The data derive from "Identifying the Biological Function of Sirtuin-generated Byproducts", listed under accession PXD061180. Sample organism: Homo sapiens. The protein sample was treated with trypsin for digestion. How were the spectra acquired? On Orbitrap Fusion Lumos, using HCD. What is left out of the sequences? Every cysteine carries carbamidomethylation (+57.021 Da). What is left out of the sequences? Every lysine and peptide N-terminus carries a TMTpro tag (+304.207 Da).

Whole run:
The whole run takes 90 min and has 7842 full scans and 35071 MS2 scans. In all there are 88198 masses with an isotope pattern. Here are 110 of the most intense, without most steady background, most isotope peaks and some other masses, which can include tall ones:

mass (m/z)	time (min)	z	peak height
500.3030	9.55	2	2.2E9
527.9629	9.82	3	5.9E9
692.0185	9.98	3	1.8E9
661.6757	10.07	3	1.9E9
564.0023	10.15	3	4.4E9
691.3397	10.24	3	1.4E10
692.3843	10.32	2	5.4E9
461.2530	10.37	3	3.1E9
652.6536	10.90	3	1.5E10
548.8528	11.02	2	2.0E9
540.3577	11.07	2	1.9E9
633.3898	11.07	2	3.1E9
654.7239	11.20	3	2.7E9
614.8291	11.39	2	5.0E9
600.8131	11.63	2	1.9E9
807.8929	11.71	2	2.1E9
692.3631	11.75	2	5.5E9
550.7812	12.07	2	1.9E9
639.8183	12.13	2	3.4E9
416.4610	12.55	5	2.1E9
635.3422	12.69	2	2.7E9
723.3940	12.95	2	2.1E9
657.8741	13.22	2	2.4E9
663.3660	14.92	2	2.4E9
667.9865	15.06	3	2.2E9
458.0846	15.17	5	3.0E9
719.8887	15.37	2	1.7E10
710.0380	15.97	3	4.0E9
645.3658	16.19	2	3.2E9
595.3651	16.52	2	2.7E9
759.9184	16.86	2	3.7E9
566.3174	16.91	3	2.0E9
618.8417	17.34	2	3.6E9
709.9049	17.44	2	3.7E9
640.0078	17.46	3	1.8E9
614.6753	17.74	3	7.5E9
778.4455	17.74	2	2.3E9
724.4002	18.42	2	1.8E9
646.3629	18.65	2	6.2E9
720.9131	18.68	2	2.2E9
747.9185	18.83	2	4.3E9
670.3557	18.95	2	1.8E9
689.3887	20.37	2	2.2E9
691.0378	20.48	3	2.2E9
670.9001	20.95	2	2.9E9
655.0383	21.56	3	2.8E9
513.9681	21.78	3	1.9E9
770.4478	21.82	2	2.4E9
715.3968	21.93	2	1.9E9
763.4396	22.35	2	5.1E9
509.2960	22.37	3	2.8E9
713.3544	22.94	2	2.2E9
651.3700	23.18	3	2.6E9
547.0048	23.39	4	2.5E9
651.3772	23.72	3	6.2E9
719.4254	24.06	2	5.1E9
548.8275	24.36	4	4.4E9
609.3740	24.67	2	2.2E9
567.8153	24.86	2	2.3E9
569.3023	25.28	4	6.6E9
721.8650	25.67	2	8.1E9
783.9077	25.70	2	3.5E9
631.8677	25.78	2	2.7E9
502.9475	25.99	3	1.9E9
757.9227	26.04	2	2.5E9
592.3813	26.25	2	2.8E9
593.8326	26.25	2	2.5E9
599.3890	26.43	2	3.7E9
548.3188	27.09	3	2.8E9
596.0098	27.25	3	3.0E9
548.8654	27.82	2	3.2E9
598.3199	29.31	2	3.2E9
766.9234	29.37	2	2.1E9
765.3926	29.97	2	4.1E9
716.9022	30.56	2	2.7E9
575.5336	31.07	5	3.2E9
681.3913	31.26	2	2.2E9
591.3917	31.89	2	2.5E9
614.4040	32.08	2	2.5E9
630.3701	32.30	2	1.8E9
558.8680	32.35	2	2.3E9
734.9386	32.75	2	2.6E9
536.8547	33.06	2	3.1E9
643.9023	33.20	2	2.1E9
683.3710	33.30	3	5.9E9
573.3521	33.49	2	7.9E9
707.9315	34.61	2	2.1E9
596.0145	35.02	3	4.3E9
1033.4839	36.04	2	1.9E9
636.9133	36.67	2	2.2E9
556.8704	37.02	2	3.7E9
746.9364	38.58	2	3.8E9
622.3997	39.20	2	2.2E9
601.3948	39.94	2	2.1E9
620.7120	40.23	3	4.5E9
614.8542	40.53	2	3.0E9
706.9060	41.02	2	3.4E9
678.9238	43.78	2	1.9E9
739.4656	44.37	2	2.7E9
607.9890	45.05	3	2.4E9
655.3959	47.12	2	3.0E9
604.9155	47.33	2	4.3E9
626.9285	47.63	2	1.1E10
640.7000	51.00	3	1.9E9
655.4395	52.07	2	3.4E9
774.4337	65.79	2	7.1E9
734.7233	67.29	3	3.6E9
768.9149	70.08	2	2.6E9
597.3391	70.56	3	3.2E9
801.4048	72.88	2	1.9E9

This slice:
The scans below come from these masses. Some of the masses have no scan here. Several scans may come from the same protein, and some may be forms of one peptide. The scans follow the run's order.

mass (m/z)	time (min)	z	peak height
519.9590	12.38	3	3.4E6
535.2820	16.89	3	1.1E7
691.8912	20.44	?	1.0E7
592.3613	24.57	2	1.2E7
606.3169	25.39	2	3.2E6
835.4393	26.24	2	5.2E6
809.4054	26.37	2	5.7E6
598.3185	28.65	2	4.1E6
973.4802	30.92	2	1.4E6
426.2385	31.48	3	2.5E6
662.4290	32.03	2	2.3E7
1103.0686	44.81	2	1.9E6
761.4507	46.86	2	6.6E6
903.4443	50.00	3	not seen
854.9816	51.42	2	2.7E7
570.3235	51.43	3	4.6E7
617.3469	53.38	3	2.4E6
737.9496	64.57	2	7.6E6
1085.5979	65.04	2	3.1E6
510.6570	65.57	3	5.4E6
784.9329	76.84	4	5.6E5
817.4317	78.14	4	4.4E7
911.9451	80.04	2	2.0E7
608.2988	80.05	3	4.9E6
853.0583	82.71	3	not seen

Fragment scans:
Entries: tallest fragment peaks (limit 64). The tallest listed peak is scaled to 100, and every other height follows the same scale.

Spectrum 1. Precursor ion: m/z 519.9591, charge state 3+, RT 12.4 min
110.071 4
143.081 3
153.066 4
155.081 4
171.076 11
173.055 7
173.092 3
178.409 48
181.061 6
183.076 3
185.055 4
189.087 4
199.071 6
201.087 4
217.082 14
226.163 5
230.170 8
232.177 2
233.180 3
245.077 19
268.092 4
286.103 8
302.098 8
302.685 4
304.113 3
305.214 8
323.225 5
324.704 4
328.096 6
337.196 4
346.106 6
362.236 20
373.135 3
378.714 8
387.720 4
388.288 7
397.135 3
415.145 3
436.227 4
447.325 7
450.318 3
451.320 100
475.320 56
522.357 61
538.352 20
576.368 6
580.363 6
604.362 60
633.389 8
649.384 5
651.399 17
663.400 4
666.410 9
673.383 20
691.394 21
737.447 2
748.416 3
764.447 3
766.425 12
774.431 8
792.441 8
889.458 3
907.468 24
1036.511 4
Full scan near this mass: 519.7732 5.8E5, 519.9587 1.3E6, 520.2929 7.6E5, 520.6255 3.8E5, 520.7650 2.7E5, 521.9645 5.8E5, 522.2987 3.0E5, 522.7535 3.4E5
Fragment assignments:
  451.320 y1
  226.163 y1^2+
  522.357 y2
  651.399 y3
  766.425 y4
  362.236 b1
  475.320 b2
  604.362 b3
  691.394 b4
  792.441 b5
  907.468 b6
  1036.511 b7
  633.389 y3-H2O
  748.416 y4-H2O
  673.383 b4-H2O
  774.431 b5-H2O
  889.458 b6-H2O
  447.325 a2
  576.368 a3
  663.400 a4
  764.447 a5
  171.076 internal ST-H2O
  173.092 internal EA-CO
  183.076 internal EA-H2O
  189.087 internal ST
  199.071 internal ES-H2O
  201.087 internal EA
  217.082 internal ES
  245.077 internal DE
  286.103 internal STD-H2O
  304.113 internal STD
  305.214 tag ion
Proposed peptides: {"GIESTDEAK": "firm"}

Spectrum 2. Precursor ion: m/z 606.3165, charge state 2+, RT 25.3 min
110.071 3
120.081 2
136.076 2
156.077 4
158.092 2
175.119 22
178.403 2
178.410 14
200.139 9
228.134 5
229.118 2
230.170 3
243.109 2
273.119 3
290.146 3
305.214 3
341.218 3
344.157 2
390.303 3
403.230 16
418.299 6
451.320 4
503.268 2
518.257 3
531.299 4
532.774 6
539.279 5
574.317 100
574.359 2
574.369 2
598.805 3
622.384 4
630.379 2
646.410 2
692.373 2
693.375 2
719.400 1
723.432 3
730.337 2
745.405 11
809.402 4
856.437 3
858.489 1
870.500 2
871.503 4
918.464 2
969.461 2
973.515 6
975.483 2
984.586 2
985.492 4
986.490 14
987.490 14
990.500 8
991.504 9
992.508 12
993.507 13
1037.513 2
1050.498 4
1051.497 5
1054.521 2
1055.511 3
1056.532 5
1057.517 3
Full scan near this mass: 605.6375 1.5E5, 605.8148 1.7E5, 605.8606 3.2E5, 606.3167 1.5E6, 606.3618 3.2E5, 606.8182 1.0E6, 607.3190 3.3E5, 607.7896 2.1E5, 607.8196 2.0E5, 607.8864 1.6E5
Fragment assignments:
  175.119 y1
  290.146 y2
  403.230 y3
  518.257 y4
  418.299 b1
  809.402 b4
  1037.513 b6
  158.092 y1-NH3
  273.119 y2-NH3
  730.337 y6-CH4SO
  630.379 b3-CH4SO
  745.405 b4-CH4SO
  858.489 b5-CH4SO
  973.515 b6-CH4SO
  390.303 a1
  574.317 parent-CH4SO^2+
  305.214 tag ion
Proposed peptides: {"LM(ox)EDLDR": "firm"}

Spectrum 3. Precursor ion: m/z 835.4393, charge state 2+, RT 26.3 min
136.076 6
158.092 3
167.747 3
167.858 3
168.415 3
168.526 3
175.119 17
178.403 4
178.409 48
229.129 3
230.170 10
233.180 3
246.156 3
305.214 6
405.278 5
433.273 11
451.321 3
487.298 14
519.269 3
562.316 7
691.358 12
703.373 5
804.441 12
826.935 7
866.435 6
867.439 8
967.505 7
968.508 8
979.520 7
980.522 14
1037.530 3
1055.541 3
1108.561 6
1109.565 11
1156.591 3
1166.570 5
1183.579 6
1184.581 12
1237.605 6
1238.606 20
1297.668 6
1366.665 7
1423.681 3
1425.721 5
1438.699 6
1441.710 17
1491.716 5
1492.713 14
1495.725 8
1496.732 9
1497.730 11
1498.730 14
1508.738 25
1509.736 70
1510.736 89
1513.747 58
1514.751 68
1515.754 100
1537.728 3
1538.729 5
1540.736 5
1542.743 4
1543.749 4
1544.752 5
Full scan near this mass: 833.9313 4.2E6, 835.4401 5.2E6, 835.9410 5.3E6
Fragment assignments:
  175.119 y1
  246.156 y2
  487.298 y4
  703.373 y6
  866.435 y7
  979.520 y8
  1108.561 y9
  1237.605 y10
  433.273 b1
  562.316 b2
  691.358 b3
  804.441 b4
  967.505 b5
  1183.579 b7
  158.092 y1-NH3
  229.129 y2-NH3
  405.278 a1
  136.076 imm Y
  305.214 tag ion
  968.508 b5 isotope
Proposed peptides: {"QEELYSELQAR": "firm"}

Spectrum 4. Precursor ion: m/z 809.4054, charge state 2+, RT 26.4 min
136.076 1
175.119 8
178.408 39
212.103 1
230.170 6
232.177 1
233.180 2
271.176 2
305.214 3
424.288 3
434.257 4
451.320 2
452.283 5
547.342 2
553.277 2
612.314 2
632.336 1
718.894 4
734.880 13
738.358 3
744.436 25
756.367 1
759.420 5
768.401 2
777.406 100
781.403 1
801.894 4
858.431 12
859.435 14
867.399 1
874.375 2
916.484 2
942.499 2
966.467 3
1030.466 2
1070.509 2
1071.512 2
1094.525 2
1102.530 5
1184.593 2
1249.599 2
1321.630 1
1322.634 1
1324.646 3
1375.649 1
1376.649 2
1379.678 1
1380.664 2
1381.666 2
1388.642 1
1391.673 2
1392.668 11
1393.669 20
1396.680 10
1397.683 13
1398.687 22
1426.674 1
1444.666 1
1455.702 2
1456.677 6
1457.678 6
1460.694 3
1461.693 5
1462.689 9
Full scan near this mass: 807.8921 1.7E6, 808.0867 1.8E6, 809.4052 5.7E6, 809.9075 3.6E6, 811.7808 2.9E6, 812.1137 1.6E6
Fragment assignments:
  175.119 y1
  744.436 y7
  452.283 b1
  612.314 b2
  874.375 b4
  1030.466 b6
  271.176 y2-NH3
  942.499 y9-CH4SO
  1102.530 y10-CH4SO
  867.399 b5-CH4SO
  966.467 b6-CH4SO
  1094.525 b7-CH4SO
  1426.674 b10-NH3
  424.288 a1
  777.406 parent-CH4SO^2+
  305.214 tag ion
Proposed peptides: {"FCM(ox)DGVQTALR": "good"}

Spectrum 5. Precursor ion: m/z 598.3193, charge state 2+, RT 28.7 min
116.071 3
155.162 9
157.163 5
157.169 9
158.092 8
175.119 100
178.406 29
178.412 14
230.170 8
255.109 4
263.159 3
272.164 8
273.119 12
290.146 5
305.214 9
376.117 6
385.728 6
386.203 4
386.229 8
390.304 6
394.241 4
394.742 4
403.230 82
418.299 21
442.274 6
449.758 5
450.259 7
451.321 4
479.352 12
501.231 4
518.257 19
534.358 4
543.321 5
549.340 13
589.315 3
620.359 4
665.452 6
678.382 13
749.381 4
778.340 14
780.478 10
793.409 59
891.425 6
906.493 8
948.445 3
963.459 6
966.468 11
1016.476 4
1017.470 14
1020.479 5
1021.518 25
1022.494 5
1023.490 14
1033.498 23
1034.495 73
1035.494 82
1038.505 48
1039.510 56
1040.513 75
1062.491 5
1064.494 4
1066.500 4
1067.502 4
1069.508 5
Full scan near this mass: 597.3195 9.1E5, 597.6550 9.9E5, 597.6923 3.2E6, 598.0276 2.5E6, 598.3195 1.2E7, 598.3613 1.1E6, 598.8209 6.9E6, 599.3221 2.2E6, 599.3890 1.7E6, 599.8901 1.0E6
Relative to scan 2, this peptide measures about 15.99 Da lighter. Recurring here: that scan's b1, y1, y2, y3 and y4. Moved by the same mass: that scan's b4 to 793.409, b6 to 1021.518.
Fragment assignments:
  175.119 y1
  290.146 y2
  403.230 y3
  518.257 y4
  778.340 y6
  418.299 b1
  549.340 b2
  678.382 b3
  793.409 b4
  906.493 b5
  1021.518 b6
  158.092 y1-NH3
  273.119 y2-NH3
  386.203 y3-NH3
  501.231 y4-NH3
  390.304 a1
  589.315 parent-H2O^2+
  376.117 internal MED
  305.214 tag ion
Proposed peptides: {"LMEDLDR": "firm"}

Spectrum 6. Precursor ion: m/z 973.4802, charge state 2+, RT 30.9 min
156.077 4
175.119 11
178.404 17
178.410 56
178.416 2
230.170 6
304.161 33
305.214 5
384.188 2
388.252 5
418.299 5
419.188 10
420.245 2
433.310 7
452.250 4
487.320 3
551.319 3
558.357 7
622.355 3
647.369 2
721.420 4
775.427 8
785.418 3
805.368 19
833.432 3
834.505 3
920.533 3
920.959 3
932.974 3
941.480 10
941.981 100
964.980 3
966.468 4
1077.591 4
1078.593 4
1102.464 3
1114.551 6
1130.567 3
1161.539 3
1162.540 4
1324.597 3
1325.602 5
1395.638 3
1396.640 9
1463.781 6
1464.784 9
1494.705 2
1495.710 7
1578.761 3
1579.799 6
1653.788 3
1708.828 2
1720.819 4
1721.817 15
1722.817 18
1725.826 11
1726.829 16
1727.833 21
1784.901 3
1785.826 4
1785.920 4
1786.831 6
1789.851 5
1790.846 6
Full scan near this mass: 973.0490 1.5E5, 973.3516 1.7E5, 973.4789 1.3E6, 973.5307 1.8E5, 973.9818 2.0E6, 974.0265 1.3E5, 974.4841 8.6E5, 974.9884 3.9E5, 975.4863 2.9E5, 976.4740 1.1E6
Fragment assignments:
  175.119 y1
  304.161 y2
  419.188 y3
  805.368 y7
  1161.539 y10
  1324.597 y11
  1395.638 y12
  1494.705 y13
  452.250 b1
  551.319 b2
  622.355 b3
  785.418 b4
  487.320 b2-CH4SO
  558.357 b3-CH4SO
  721.420 b4-CH4SO
  834.505 b5-CH4SO
  1077.591 b7-CH4SO
  941.480 parent-CH4SO^2+
  305.214 tag ion
  1078.593 b7-CH4SO isotope
  1162.540 y10 isotope
  1325.602 y11 isotope
Proposed peptides: {"M(ox)VAYLQDSALDDER": "firm"}

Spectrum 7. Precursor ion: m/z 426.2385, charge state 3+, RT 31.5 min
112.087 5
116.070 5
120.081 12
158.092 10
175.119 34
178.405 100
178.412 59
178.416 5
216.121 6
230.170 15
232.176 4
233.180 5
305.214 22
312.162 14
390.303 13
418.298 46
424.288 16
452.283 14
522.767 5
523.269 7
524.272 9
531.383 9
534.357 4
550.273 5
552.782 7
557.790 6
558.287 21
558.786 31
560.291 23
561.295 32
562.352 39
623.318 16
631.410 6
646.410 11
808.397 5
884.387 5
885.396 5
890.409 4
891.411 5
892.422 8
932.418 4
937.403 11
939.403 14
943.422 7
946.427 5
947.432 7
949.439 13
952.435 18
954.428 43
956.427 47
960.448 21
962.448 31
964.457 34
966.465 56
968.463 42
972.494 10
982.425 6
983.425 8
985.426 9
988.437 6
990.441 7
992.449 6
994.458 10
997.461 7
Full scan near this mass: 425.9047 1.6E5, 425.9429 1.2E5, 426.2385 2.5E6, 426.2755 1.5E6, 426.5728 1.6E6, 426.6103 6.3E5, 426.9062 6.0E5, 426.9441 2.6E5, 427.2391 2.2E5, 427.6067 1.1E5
Fragment assignments: none made
Proposed peptides: no confident match

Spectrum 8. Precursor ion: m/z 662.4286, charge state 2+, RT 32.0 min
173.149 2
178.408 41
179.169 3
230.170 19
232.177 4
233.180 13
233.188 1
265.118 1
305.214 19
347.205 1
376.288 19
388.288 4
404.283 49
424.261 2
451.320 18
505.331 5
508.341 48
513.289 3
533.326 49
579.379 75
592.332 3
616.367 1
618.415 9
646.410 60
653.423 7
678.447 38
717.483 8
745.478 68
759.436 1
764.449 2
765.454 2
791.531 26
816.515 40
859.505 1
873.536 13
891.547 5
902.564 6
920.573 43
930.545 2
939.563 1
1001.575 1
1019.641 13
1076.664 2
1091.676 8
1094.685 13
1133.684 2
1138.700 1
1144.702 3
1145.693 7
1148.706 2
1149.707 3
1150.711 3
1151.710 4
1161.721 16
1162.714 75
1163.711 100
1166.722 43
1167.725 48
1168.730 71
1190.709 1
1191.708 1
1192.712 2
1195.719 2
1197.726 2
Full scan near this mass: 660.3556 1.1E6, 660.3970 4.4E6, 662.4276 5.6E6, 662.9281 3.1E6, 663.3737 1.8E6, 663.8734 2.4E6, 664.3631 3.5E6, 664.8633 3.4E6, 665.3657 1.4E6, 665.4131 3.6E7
Fragment assignments:
  451.320 y1
  508.341 y2
  579.379 y3
  678.447 y4
  791.531 y5
  920.573 y6
  404.283 b1
  533.326 b2
  646.410 b3
  745.478 b4
  816.515 b5
  873.536 b6
  902.564 y6-H2O
  376.288 a1
  505.331 a2
  618.415 a3
  717.483 a4
  653.423 parent-H2O^2+
  305.214 tag ion
Proposed peptides: {"VELVAGK": "firm"}

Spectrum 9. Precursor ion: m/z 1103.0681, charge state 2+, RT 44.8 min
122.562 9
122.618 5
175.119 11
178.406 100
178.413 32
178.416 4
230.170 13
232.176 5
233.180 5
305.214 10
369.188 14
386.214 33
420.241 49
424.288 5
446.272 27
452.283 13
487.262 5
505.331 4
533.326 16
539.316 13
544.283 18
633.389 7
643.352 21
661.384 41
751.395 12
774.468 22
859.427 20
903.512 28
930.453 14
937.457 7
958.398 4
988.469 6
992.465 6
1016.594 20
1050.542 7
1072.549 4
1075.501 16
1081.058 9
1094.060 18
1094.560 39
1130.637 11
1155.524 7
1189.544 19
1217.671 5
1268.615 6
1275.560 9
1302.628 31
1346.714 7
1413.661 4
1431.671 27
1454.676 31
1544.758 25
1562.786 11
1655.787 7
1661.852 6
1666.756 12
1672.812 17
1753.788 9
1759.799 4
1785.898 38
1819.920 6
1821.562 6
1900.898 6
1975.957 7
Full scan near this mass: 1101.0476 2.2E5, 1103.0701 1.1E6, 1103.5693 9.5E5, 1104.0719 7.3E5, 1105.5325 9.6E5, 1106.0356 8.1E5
Fragment assignments:
  175.119 y1
  386.214 y4
  487.262 y5
  544.283 y6
  643.352 y7
  859.427 y9
  988.469 y10
  1075.501 y11
  1189.544 y12
  1302.628 y13
  1431.671 y14
  1544.758 y15
  1672.812 y16
  1785.898 y17
  420.241 b1
  533.326 b2
  661.384 b3
  774.468 b4
  903.512 b5
  1016.594 b6
  1130.637 b7
  1217.671 b8
  1346.714 b9
  1562.786 b11
  1661.852 b12
  1819.920 b14
  369.188 y4-NH3
  1413.661 y14-H2O
  1655.787 y16-NH3
  505.331 a2
  633.389 a3
  1094.060 parent-H2O^2+
  1094.560 parent-NH3^2+
  305.214 tag ion
Proposed peptides: {"DLQLELNSESEVGTPGGR": "firm"}

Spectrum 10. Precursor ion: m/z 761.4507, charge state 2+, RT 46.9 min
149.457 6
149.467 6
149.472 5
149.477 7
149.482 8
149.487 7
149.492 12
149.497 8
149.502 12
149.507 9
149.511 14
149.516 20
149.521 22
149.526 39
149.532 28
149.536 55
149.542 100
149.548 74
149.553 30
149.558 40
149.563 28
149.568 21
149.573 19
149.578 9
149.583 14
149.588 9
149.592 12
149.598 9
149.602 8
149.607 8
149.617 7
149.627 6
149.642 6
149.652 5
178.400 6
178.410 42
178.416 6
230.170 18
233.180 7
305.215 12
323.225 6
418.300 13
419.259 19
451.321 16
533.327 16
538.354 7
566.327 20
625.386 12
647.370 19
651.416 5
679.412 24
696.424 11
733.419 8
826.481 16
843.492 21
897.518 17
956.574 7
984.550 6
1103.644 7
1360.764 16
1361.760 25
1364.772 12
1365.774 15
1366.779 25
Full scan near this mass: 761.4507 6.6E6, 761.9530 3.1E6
Fragment assignments:
  451.321 y1
  538.354 y2
  625.386 y3
  696.424 y4
  843.492 y5
  956.574 y6
  1103.644 y7
  419.259 b1
  566.327 b2
  679.412 b3
  826.481 b4
  897.518 b5
  984.550 b6
  651.416 a3
  305.215 tag ion
Proposed peptides: {"NFIFASSK": "firm"}

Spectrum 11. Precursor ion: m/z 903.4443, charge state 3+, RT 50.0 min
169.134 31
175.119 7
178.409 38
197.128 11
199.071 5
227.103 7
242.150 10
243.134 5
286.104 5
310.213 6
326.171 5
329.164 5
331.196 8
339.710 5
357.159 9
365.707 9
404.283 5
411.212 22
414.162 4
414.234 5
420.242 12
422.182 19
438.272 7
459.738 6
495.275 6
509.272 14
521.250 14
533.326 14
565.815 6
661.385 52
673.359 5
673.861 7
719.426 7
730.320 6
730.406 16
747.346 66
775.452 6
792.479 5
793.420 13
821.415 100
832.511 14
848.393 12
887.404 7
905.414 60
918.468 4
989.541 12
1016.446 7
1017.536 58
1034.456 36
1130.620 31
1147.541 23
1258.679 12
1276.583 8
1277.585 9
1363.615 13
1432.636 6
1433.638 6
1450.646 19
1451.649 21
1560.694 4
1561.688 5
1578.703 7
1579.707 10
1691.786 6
Fragment assignments:
  175.119 y1
  422.182 y3
  521.250 y4
  747.346 y6
  848.393 y7
  905.414 y8
  1034.456 y9
  1147.541 y10
  1276.583 y11
  1363.615 y12
  1450.646 y13
  1578.703 y14
  1691.786 y15
  420.242 b1
  533.326 b2
  661.385 b3
  821.415 b4
  918.468 b5
  1017.536 b6
  1130.620 b7
  1258.679 b8
  730.320 y6-NH3
  887.404 y8-H2O
  1016.446 y9-H2O
  1432.636 y13-H2O
  1560.694 y14-H2O
  1561.688 y14-NH3
  793.420 a4
  989.541 a6
  169.134 internal PV-CO
  197.128 internal PV
  227.103 internal PE
  242.150 internal LQ
  243.134 internal EL
  310.213 internal PVL
  326.171 internal PEV
  357.159 internal CPV
  438.272 internal PVLQ
  1277.585 y11 isotope
  1433.638 y13-H2O isotope
  1451.649 y13 isotope
  1579.707 y14 isotope
Proposed peptides: {"DLQCPVLQSSELEGTPEVSCR": "firm"}

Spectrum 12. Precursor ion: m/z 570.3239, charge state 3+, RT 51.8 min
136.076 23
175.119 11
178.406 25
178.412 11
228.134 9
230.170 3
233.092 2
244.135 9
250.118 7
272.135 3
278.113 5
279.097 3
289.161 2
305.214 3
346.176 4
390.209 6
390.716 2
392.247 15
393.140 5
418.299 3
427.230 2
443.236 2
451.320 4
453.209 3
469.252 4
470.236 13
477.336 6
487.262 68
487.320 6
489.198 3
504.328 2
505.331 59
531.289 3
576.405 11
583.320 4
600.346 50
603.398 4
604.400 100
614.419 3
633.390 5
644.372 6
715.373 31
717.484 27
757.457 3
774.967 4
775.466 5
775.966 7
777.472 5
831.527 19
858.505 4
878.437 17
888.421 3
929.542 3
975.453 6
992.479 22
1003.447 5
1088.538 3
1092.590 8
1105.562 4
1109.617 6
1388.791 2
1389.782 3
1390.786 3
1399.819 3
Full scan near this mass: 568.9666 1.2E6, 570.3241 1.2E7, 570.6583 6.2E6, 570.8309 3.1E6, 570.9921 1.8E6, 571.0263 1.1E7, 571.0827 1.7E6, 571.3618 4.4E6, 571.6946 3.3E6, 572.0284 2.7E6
Fragment assignments:
  175.119 y1
  531.289 y4
  644.372 y5
  757.457 y6
  858.505 y7
  929.542 y8
  418.299 b1
  505.331 b2
  633.390 b3
  487.320 b2-H2O
  1388.791 b10-NH3
  477.336 a2
  305.214 tag ion
Proposed peptides: {"LSQM(ox)ATILNLER": "firm"}

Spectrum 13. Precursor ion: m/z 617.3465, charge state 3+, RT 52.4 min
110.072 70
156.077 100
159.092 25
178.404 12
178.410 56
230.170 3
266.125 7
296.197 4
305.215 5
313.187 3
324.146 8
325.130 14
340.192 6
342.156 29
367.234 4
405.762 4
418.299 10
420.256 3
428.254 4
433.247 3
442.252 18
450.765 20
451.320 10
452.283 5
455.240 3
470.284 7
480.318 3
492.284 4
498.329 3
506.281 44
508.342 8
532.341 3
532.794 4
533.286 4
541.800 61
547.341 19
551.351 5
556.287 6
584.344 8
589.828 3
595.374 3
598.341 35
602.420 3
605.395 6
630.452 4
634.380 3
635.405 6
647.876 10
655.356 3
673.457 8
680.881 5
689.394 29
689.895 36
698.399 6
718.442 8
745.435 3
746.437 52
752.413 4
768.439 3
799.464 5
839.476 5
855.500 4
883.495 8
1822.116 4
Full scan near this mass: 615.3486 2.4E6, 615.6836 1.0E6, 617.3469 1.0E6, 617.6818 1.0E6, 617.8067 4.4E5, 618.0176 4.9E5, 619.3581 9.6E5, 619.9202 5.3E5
Fragment assignments:
  156.077 y1
  342.156 y2
  455.240 y3
  556.287 y4
  655.356 y5
  768.439 y6
  839.476 y7
  418.299 b1
  547.341 b2
  746.437 b4
  883.495 b5
  442.252 b5^2+
  506.281 b6^2+
  541.800 b7^2+
  598.341 b8^2+
  647.876 b9^2+
  698.399 b10^2+
  324.146 y2-H2O
  433.247 b5-H2O^2+
  532.794 b7-H2O^2+
  533.286 b7-NH3^2+
  589.828 b8-NH3^2+
  689.394 b10-H2O^2+
  718.442 a4
  855.500 a5
  266.125 internal QH
  313.187 internal QAL
  110.072 imm H
  159.092 imm W
  305.215 tag ion
  689.895 b10-H2O^2+ isotope
Proposed peptides: {"LEAQHQALVTLWH": "firm"}

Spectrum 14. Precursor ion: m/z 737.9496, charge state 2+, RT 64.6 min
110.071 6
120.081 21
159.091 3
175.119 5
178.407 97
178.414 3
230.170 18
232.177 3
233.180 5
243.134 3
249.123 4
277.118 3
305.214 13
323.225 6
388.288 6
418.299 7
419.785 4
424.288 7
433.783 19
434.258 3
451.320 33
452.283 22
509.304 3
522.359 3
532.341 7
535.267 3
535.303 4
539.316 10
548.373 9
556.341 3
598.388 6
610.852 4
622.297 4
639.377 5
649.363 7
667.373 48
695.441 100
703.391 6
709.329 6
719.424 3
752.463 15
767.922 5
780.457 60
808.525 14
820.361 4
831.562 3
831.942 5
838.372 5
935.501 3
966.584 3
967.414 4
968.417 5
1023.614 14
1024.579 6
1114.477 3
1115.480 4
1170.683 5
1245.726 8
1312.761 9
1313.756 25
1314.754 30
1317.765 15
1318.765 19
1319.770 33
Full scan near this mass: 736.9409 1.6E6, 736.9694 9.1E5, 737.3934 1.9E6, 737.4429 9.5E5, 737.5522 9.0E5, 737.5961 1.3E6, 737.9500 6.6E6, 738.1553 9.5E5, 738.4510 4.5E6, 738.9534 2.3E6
Fragment assignments:
  451.320 y1
  598.388 y2
  695.441 y3
  808.525 y4
  1023.614 y6
  452.283 b1
  539.316 b2
  667.373 b3
  780.457 b4
  1024.579 b6
  649.363 b3-H2O
  424.288 a1
  639.377 a3
  752.463 a4
  120.081 imm F
  305.214 tag ion
Proposed peptides: {"FSQLPFK": "firm"}

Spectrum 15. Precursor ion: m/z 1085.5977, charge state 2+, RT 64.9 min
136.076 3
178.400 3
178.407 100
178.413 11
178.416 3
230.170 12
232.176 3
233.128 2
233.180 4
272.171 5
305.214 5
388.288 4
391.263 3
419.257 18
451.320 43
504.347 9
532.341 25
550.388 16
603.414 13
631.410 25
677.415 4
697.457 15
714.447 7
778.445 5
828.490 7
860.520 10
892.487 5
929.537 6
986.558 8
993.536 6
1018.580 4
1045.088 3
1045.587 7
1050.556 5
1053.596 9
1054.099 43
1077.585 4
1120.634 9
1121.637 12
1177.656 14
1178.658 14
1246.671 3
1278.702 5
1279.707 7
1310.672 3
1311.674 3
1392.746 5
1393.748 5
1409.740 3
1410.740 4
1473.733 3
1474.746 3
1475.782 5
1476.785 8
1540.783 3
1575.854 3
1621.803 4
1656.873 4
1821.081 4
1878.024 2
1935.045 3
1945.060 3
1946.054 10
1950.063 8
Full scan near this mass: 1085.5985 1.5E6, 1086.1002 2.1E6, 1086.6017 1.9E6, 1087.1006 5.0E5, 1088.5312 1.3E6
Fragment assignments:
  451.320 y1
  550.388 y2
  697.457 y3
  860.520 y4
  1120.634 y6
  1177.656 y7
  1278.702 y8
  1392.746 y9
  419.257 b1
  532.341 b2
  631.410 b3
  778.445 b4
  892.487 b5
  993.536 b6
  1050.556 b7
  1310.672 b9
  1473.733 b10
  1475.782 y10-CH4SO
  714.447 b4-CH4SO
  828.490 b5-CH4SO
  929.537 b6-CH4SO
  986.558 b7-CH4SO
  1246.671 b9-CH4SO
  1409.740 b10-CH4SO
  391.263 a1
  504.347 a2
  603.414 a3
  1053.596 parent-CH4SO^2+
  136.076 imm Y
  305.214 tag ion
  1121.637 y6 isotope
  1178.658 y7 isotope
  1279.707 y8 isotope
  1311.674 b9 isotope
  1393.748 y9 isotope
  1410.740 b10-CH4SO isotope
  1474.746 b10 isotope
  1476.785 y10-CH4SO isotope
Proposed peptides: {"NLVM(ox)NTGPYYFVK": "firm"}

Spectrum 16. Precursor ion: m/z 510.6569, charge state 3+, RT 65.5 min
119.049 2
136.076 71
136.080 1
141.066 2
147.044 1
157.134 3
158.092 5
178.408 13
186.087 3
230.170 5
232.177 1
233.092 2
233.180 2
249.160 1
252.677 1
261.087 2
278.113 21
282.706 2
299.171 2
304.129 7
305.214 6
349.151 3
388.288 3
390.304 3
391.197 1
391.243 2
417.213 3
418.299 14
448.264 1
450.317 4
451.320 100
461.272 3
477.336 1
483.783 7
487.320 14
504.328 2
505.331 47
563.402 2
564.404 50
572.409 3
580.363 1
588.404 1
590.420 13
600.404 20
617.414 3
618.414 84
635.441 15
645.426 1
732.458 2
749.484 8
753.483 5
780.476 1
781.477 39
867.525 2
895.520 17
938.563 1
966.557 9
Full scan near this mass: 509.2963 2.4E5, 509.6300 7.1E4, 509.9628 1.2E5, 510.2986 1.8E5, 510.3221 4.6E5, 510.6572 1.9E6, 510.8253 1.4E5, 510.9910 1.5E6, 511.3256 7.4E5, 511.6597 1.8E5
Fragment assignments:
  451.320 y1
  564.404 y2
  282.706 y2^2+
  635.441 y3
  749.484 y4
  418.299 b1
  505.331 b2
  618.414 b3
  781.477 b4
  895.520 b5
  966.557 b6
  732.458 y4-NH3
  448.264 y5-NH3^2+
  487.320 b2-H2O
  600.404 b3-H2O
  390.304 a1
  477.336 a2
  590.420 a3
  753.483 a4
  867.525 a5
  938.563 a6
  158.092 internal NA-CO
  186.087 internal NA
  278.113 internal YN
  299.171 internal NAL
  349.151 internal YNA
  391.197 internal IYN
  136.076 imm Y
  305.214 tag ion
Proposed peptides: {"LSIYNALK": "firm"}

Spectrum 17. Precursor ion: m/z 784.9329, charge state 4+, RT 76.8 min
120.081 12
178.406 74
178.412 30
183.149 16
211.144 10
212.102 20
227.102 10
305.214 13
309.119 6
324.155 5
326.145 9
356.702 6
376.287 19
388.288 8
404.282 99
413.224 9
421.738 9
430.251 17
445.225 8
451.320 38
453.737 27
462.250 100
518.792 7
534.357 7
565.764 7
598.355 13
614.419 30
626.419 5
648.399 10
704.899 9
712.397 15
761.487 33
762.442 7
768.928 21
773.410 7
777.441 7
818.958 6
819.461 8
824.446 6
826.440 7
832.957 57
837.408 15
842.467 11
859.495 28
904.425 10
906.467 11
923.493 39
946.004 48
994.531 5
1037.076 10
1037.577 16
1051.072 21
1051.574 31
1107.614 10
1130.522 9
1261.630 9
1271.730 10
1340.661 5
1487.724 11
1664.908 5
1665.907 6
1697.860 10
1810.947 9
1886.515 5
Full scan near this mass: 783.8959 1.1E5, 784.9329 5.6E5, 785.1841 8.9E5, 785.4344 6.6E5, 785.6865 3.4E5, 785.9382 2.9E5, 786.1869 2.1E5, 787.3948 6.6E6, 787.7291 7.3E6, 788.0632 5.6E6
Fragment assignments:
  451.320 y1
  598.355 y2
  712.397 y3
  356.702 y3^2+
  826.440 y4
  923.493 y5
  462.250 y5^2+
  518.792 y6^2+
  404.282 b1
  614.419 b3
  761.487 b4
  1271.730 b9
  704.899 b10^2+
  768.928 b11^2+
  1664.908 b12
  832.957 b12^2+
  946.004 b14^2+
  994.531 b15^2+
  1051.072 b16^2+
  1107.614 b17^2+
  534.357 y2-CH4SO
  648.399 y3-CH4SO
  762.442 y4-CH4SO
  859.495 y5-CH4SO
  906.467 y5-NH3
  430.251 y5-CH4SO^2+
  453.737 y5-NH3^2+
  824.446 b12-NH3^2+
  376.287 a1
  183.149 internal PL-CO
  211.144 internal PL
  212.102 internal PN
  227.102 internal PE
  324.155 internal PEP
  326.145 internal PNN
  120.081 imm F
  305.214 tag ion
  1051.574 b16^2+ isotope
  1665.907 b12 isotope
Proposed peptides: {"VPLFPENGLHQQPEPLLPNNM(ox)K": "firm"}

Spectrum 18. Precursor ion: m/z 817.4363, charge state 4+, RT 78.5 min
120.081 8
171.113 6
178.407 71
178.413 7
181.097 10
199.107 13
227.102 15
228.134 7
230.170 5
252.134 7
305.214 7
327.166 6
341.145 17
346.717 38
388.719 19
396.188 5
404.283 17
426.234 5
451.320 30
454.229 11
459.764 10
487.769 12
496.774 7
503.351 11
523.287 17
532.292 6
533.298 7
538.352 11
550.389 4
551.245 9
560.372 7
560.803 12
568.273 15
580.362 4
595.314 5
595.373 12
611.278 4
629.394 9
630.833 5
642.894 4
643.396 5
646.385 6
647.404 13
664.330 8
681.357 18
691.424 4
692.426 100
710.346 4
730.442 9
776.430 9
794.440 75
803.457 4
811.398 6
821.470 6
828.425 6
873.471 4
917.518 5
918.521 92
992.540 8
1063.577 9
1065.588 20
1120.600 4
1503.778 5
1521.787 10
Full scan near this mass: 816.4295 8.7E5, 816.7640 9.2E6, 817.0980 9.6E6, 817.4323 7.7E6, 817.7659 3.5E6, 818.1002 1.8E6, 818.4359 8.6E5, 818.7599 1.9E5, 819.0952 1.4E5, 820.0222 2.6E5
Fragment assignments:
  451.320 y1
  538.352 y2
  595.373 y3
  692.426 y4
  346.717 y4^2+
  821.470 y5
  918.521 y6
  459.764 y6^2+
  1065.588 y7
  533.298 y7^2+
  873.471 y13^2+
  404.283 b1
  503.351 b2
  560.372 b3
  647.404 b4
  794.440 b5
  992.540 b7
  1063.577 b8
  1120.600 b9
  1521.787 b14
  803.457 y5-H2O
  629.394 b4-H2O
  730.442 b5-CH4SO
  776.430 b5-H2O
  1503.778 b14-H2O
  171.113 internal PT-CO
  181.097 internal PT-H2O
  199.107 internal PT
  227.102 internal PE
  228.134 internal NL
  327.166 internal PTAG
  341.145 internal PEN
  454.229 internal PENL
  568.273 internal PENLN
  681.357 internal PENLNL
  120.081 imm F
  305.214 tag ion
Proposed peptides: {"VVGSM(ox)PTAGSAGSVPENLNLFPEPGSK": "firm"}

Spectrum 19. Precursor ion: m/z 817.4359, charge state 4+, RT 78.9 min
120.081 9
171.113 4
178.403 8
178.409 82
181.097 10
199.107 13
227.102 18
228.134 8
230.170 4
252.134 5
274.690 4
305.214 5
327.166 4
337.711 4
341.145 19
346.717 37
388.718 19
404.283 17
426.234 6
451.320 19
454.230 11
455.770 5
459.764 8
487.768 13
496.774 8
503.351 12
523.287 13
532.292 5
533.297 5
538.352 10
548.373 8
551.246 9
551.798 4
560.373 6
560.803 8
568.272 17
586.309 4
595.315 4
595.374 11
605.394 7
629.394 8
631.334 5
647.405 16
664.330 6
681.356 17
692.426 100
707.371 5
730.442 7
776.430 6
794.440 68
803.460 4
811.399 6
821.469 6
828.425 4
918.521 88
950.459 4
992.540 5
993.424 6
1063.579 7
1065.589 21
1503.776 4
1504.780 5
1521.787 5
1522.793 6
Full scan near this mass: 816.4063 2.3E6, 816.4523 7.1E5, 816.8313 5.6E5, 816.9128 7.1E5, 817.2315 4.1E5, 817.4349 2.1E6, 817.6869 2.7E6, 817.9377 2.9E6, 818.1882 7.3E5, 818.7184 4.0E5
Same precursor as scan 18 and at about the same time. The peaks in common include that scan's y3, y4, y4^2+, y5, y6, y6^2+, y7 and y7^2+.
Fragment assignments:
  451.320 y1
  538.352 y2
  595.374 y3
  692.426 y4
  346.717 y4^2+
  821.469 y5
  918.521 y6
  459.764 y6^2+
  1065.589 y7
  533.297 y7^2+
  404.283 b1
  503.351 b2
  560.373 b3
  647.405 b4
  794.440 b5
  992.540 b7
  1063.579 b8
  1521.787 b14
  337.711 y4-H2O^2+
  803.460 y5-H2O
  629.394 b4-H2O
  730.442 b5-CH4SO
  776.430 b5-H2O
  1503.776 b14-H2O
  171.113 internal PT-CO
  181.097 internal PT-H2O
  199.107 internal PT
  227.102 internal PE
  228.134 internal NL
  327.166 internal PTAG
  341.145 internal PEN
  454.230 internal PENL
  568.272 internal PENLN
  681.356 internal PENLNL
  120.081 imm F
  305.214 tag ion
  1504.780 b14-H2O isotope
  1522.793 b14 isotope
Proposed peptides: {"VVGSM(ox)PTAGSAGSVPENLNLFPEPGSK": "firm"}

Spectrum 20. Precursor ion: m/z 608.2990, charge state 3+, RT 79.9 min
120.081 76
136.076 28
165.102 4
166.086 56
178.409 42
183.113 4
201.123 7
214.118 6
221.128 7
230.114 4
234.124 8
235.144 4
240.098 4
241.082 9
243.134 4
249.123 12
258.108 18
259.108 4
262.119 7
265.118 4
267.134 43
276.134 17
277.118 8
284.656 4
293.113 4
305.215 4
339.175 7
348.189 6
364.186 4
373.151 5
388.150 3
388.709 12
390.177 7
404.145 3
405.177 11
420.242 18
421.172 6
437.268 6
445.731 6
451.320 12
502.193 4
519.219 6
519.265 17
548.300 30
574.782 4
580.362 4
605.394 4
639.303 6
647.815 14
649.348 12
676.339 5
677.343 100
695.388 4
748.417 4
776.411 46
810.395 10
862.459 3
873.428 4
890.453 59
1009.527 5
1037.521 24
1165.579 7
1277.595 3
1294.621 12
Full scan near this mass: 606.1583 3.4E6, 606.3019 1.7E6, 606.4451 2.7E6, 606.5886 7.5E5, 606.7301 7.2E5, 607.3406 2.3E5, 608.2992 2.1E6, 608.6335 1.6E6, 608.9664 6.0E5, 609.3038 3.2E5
Fragment assignments:
  166.086 y1
  267.134 y2
  420.242 b1
  548.300 b2
  677.343 b3
  776.411 b4
  890.453 b5
  1037.521 b6
  1165.579 b7
  1294.621 b8
  249.123 y2-H2O
  348.189 y3-H2O
  873.428 b5-NH3
  1277.595 b8-NH3
  649.348 a3
  748.417 a4
  862.459 a5
  1009.527 a6
  183.113 internal VT-H2O
  201.123 internal VT
  214.118 internal VN
  230.114 internal QE-CO
  234.124 internal NF-CO
  240.098 internal QE-H2O
  258.108 internal QE
  262.119 internal NF
  265.118 internal EY-CO
  276.134 internal FQ
  293.113 internal EY
  364.186 internal YVT
  390.177 internal NFQ
  405.177 internal FQE
  421.172 internal QEY
  519.219 internal NFQE
  120.081 imm F
  136.076 imm Y
  305.215 tag ion
Proposed peptides: {"DQEVNFQEYVTF": "firm"}

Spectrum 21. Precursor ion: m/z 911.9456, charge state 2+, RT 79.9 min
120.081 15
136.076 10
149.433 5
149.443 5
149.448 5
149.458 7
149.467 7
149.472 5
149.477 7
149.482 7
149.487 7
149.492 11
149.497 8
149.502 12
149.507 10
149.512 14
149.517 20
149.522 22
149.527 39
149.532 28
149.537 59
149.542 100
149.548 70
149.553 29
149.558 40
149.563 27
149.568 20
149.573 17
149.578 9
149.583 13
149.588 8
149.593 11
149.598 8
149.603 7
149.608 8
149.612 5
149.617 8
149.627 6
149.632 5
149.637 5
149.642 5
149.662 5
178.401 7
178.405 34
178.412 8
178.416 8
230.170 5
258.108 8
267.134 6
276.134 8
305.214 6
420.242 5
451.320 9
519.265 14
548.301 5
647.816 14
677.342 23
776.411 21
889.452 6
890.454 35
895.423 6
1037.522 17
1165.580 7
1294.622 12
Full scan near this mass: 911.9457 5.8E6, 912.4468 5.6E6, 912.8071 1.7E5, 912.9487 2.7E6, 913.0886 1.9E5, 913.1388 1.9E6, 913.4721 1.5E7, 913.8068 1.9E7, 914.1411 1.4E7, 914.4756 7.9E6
The same neutral mass as scan 20, in a different charge state and at about the same time. Shared peaks include scan 20's b2, b3, b4, b5, b6, b7, b8 and y2.
Fragment assignments:
  267.134 y2
  420.242 b1
  548.301 b2
  677.342 b3
  776.411 b4
  890.454 b5
  1037.522 b6
  1165.580 b7
  1294.622 b8
  120.081 imm F
  136.076 imm Y
  305.214 tag ion
Proposed peptides: {"DQEVNFQEYVTF": "firm"}

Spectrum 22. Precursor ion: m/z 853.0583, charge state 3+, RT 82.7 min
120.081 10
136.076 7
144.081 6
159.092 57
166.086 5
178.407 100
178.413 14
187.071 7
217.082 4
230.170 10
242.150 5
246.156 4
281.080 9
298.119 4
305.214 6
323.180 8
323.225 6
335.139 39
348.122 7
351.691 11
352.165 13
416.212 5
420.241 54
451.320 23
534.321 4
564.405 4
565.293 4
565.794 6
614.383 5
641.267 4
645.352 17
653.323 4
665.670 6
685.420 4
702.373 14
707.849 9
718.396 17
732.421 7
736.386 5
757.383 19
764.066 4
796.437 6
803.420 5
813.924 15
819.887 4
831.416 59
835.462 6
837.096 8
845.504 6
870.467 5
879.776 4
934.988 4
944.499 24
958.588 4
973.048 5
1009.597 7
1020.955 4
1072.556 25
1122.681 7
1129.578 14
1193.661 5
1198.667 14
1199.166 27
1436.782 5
Fragment assignments:
  166.086 y1
  352.165 y2
  420.241 b1
  645.352 b3
  702.373 b4
  831.416 b5
  944.499 b6
  1072.556 b7
  1129.578 b8
  803.420 a5
  348.122 internal EM(ox)A
  653.323 internal PQGEIQ
  120.081 imm F
  159.092 imm W
  305.214 tag ion
Proposed peptides: {"DPQGEIQGPFNNQEM(ox)AEWF": "good"}

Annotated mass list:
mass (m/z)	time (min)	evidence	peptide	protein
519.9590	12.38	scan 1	GIESTDEAK	COG4
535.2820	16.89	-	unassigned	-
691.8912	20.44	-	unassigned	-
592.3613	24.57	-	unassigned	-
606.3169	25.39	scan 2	LM(ox)EDLDR	S100A6
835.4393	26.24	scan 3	QEELYSELQAR	PLEC
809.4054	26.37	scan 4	FCM(ox)DGVQTALR	COG4
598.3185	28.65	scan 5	LMEDLDR	S100A6
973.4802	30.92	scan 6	M(ox)VAYLQDSALDDER	GIGYF2
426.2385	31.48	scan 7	unassigned	-
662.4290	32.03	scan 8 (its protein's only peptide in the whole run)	VELVAGK	CISD3 (rests on one peptide)
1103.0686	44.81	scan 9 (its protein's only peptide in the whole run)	DLQLELNSESEVGTPGGR	ID1 (rests on one peptide)
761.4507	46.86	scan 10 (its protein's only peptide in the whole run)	NFIFASSK	ZMYM5 (rests on one peptide)
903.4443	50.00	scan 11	DLQCPVLQSSELEGTPEVSCR	RPP40
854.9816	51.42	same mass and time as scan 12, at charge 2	LSQM(ox)ATILNLER	COG4
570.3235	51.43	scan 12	LSQM(ox)ATILNLER	COG4
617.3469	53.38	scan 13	LEAQHQALVTLWH	PLEC
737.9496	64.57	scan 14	FSQLPFK	N4BP1
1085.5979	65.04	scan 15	NLVM(ox)NTGPYYFVK	RPP40
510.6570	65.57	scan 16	LSIYNALK	PLEC
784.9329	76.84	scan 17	VPLFPENGLHQQPEPLLPNNM(ox)K	N4BP1
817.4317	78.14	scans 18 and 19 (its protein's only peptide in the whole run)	VVGSM(ox)PTAGSAGSVPENLNLFPEPGSK	SMAP2 (rests on one peptide)
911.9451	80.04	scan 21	DQEVNFQEYVTF	S100A6
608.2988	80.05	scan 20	DQEVNFQEYVTF	S100A6
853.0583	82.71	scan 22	DPQGEIQGPFNNQEM(ox)AEWF	GIGYF2

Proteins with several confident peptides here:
- Scans 1, 4 and 12: 3 peptides of Conserved oligomeric Golgi complex subunit 4 (COG4, Q9H9E3). These scans cover residues 137-147, 533-541 and 730-741 of its 785 residues.
- Scans 2, 5, 20 and 21: 2 peptides of Protein S100-A6 (S100A6, P06703). These scans cover residues 56-62 and 65-76 of its 90 residues.
- Scans 3, 13 and 16: 3 peptides of Plectin (PLEC, Q15149). These scans cover residues 1009-1021, 3175-3182 and 3358-3368 of its 4684 residues.
- Scans 6 and 22: 2 peptides of GRB10-interacting GYF protein 2 (GIGYF2, Q6Y7W6). These scans cover residues 498-511 and 540-558 of its 1299 residues.
- Scans 11 and 15: 2 peptides of Ribonuclease P protein subunit p40 (RPP40, O75818). These scans cover residues 58-70 and 216-236 of its 363 residues.
- Scans 14 and 17: 2 peptides of NEDD4-binding protein 1 (N4BP1, O75113). These scans cover residues 442-448 and 518-539 of its 896 residues.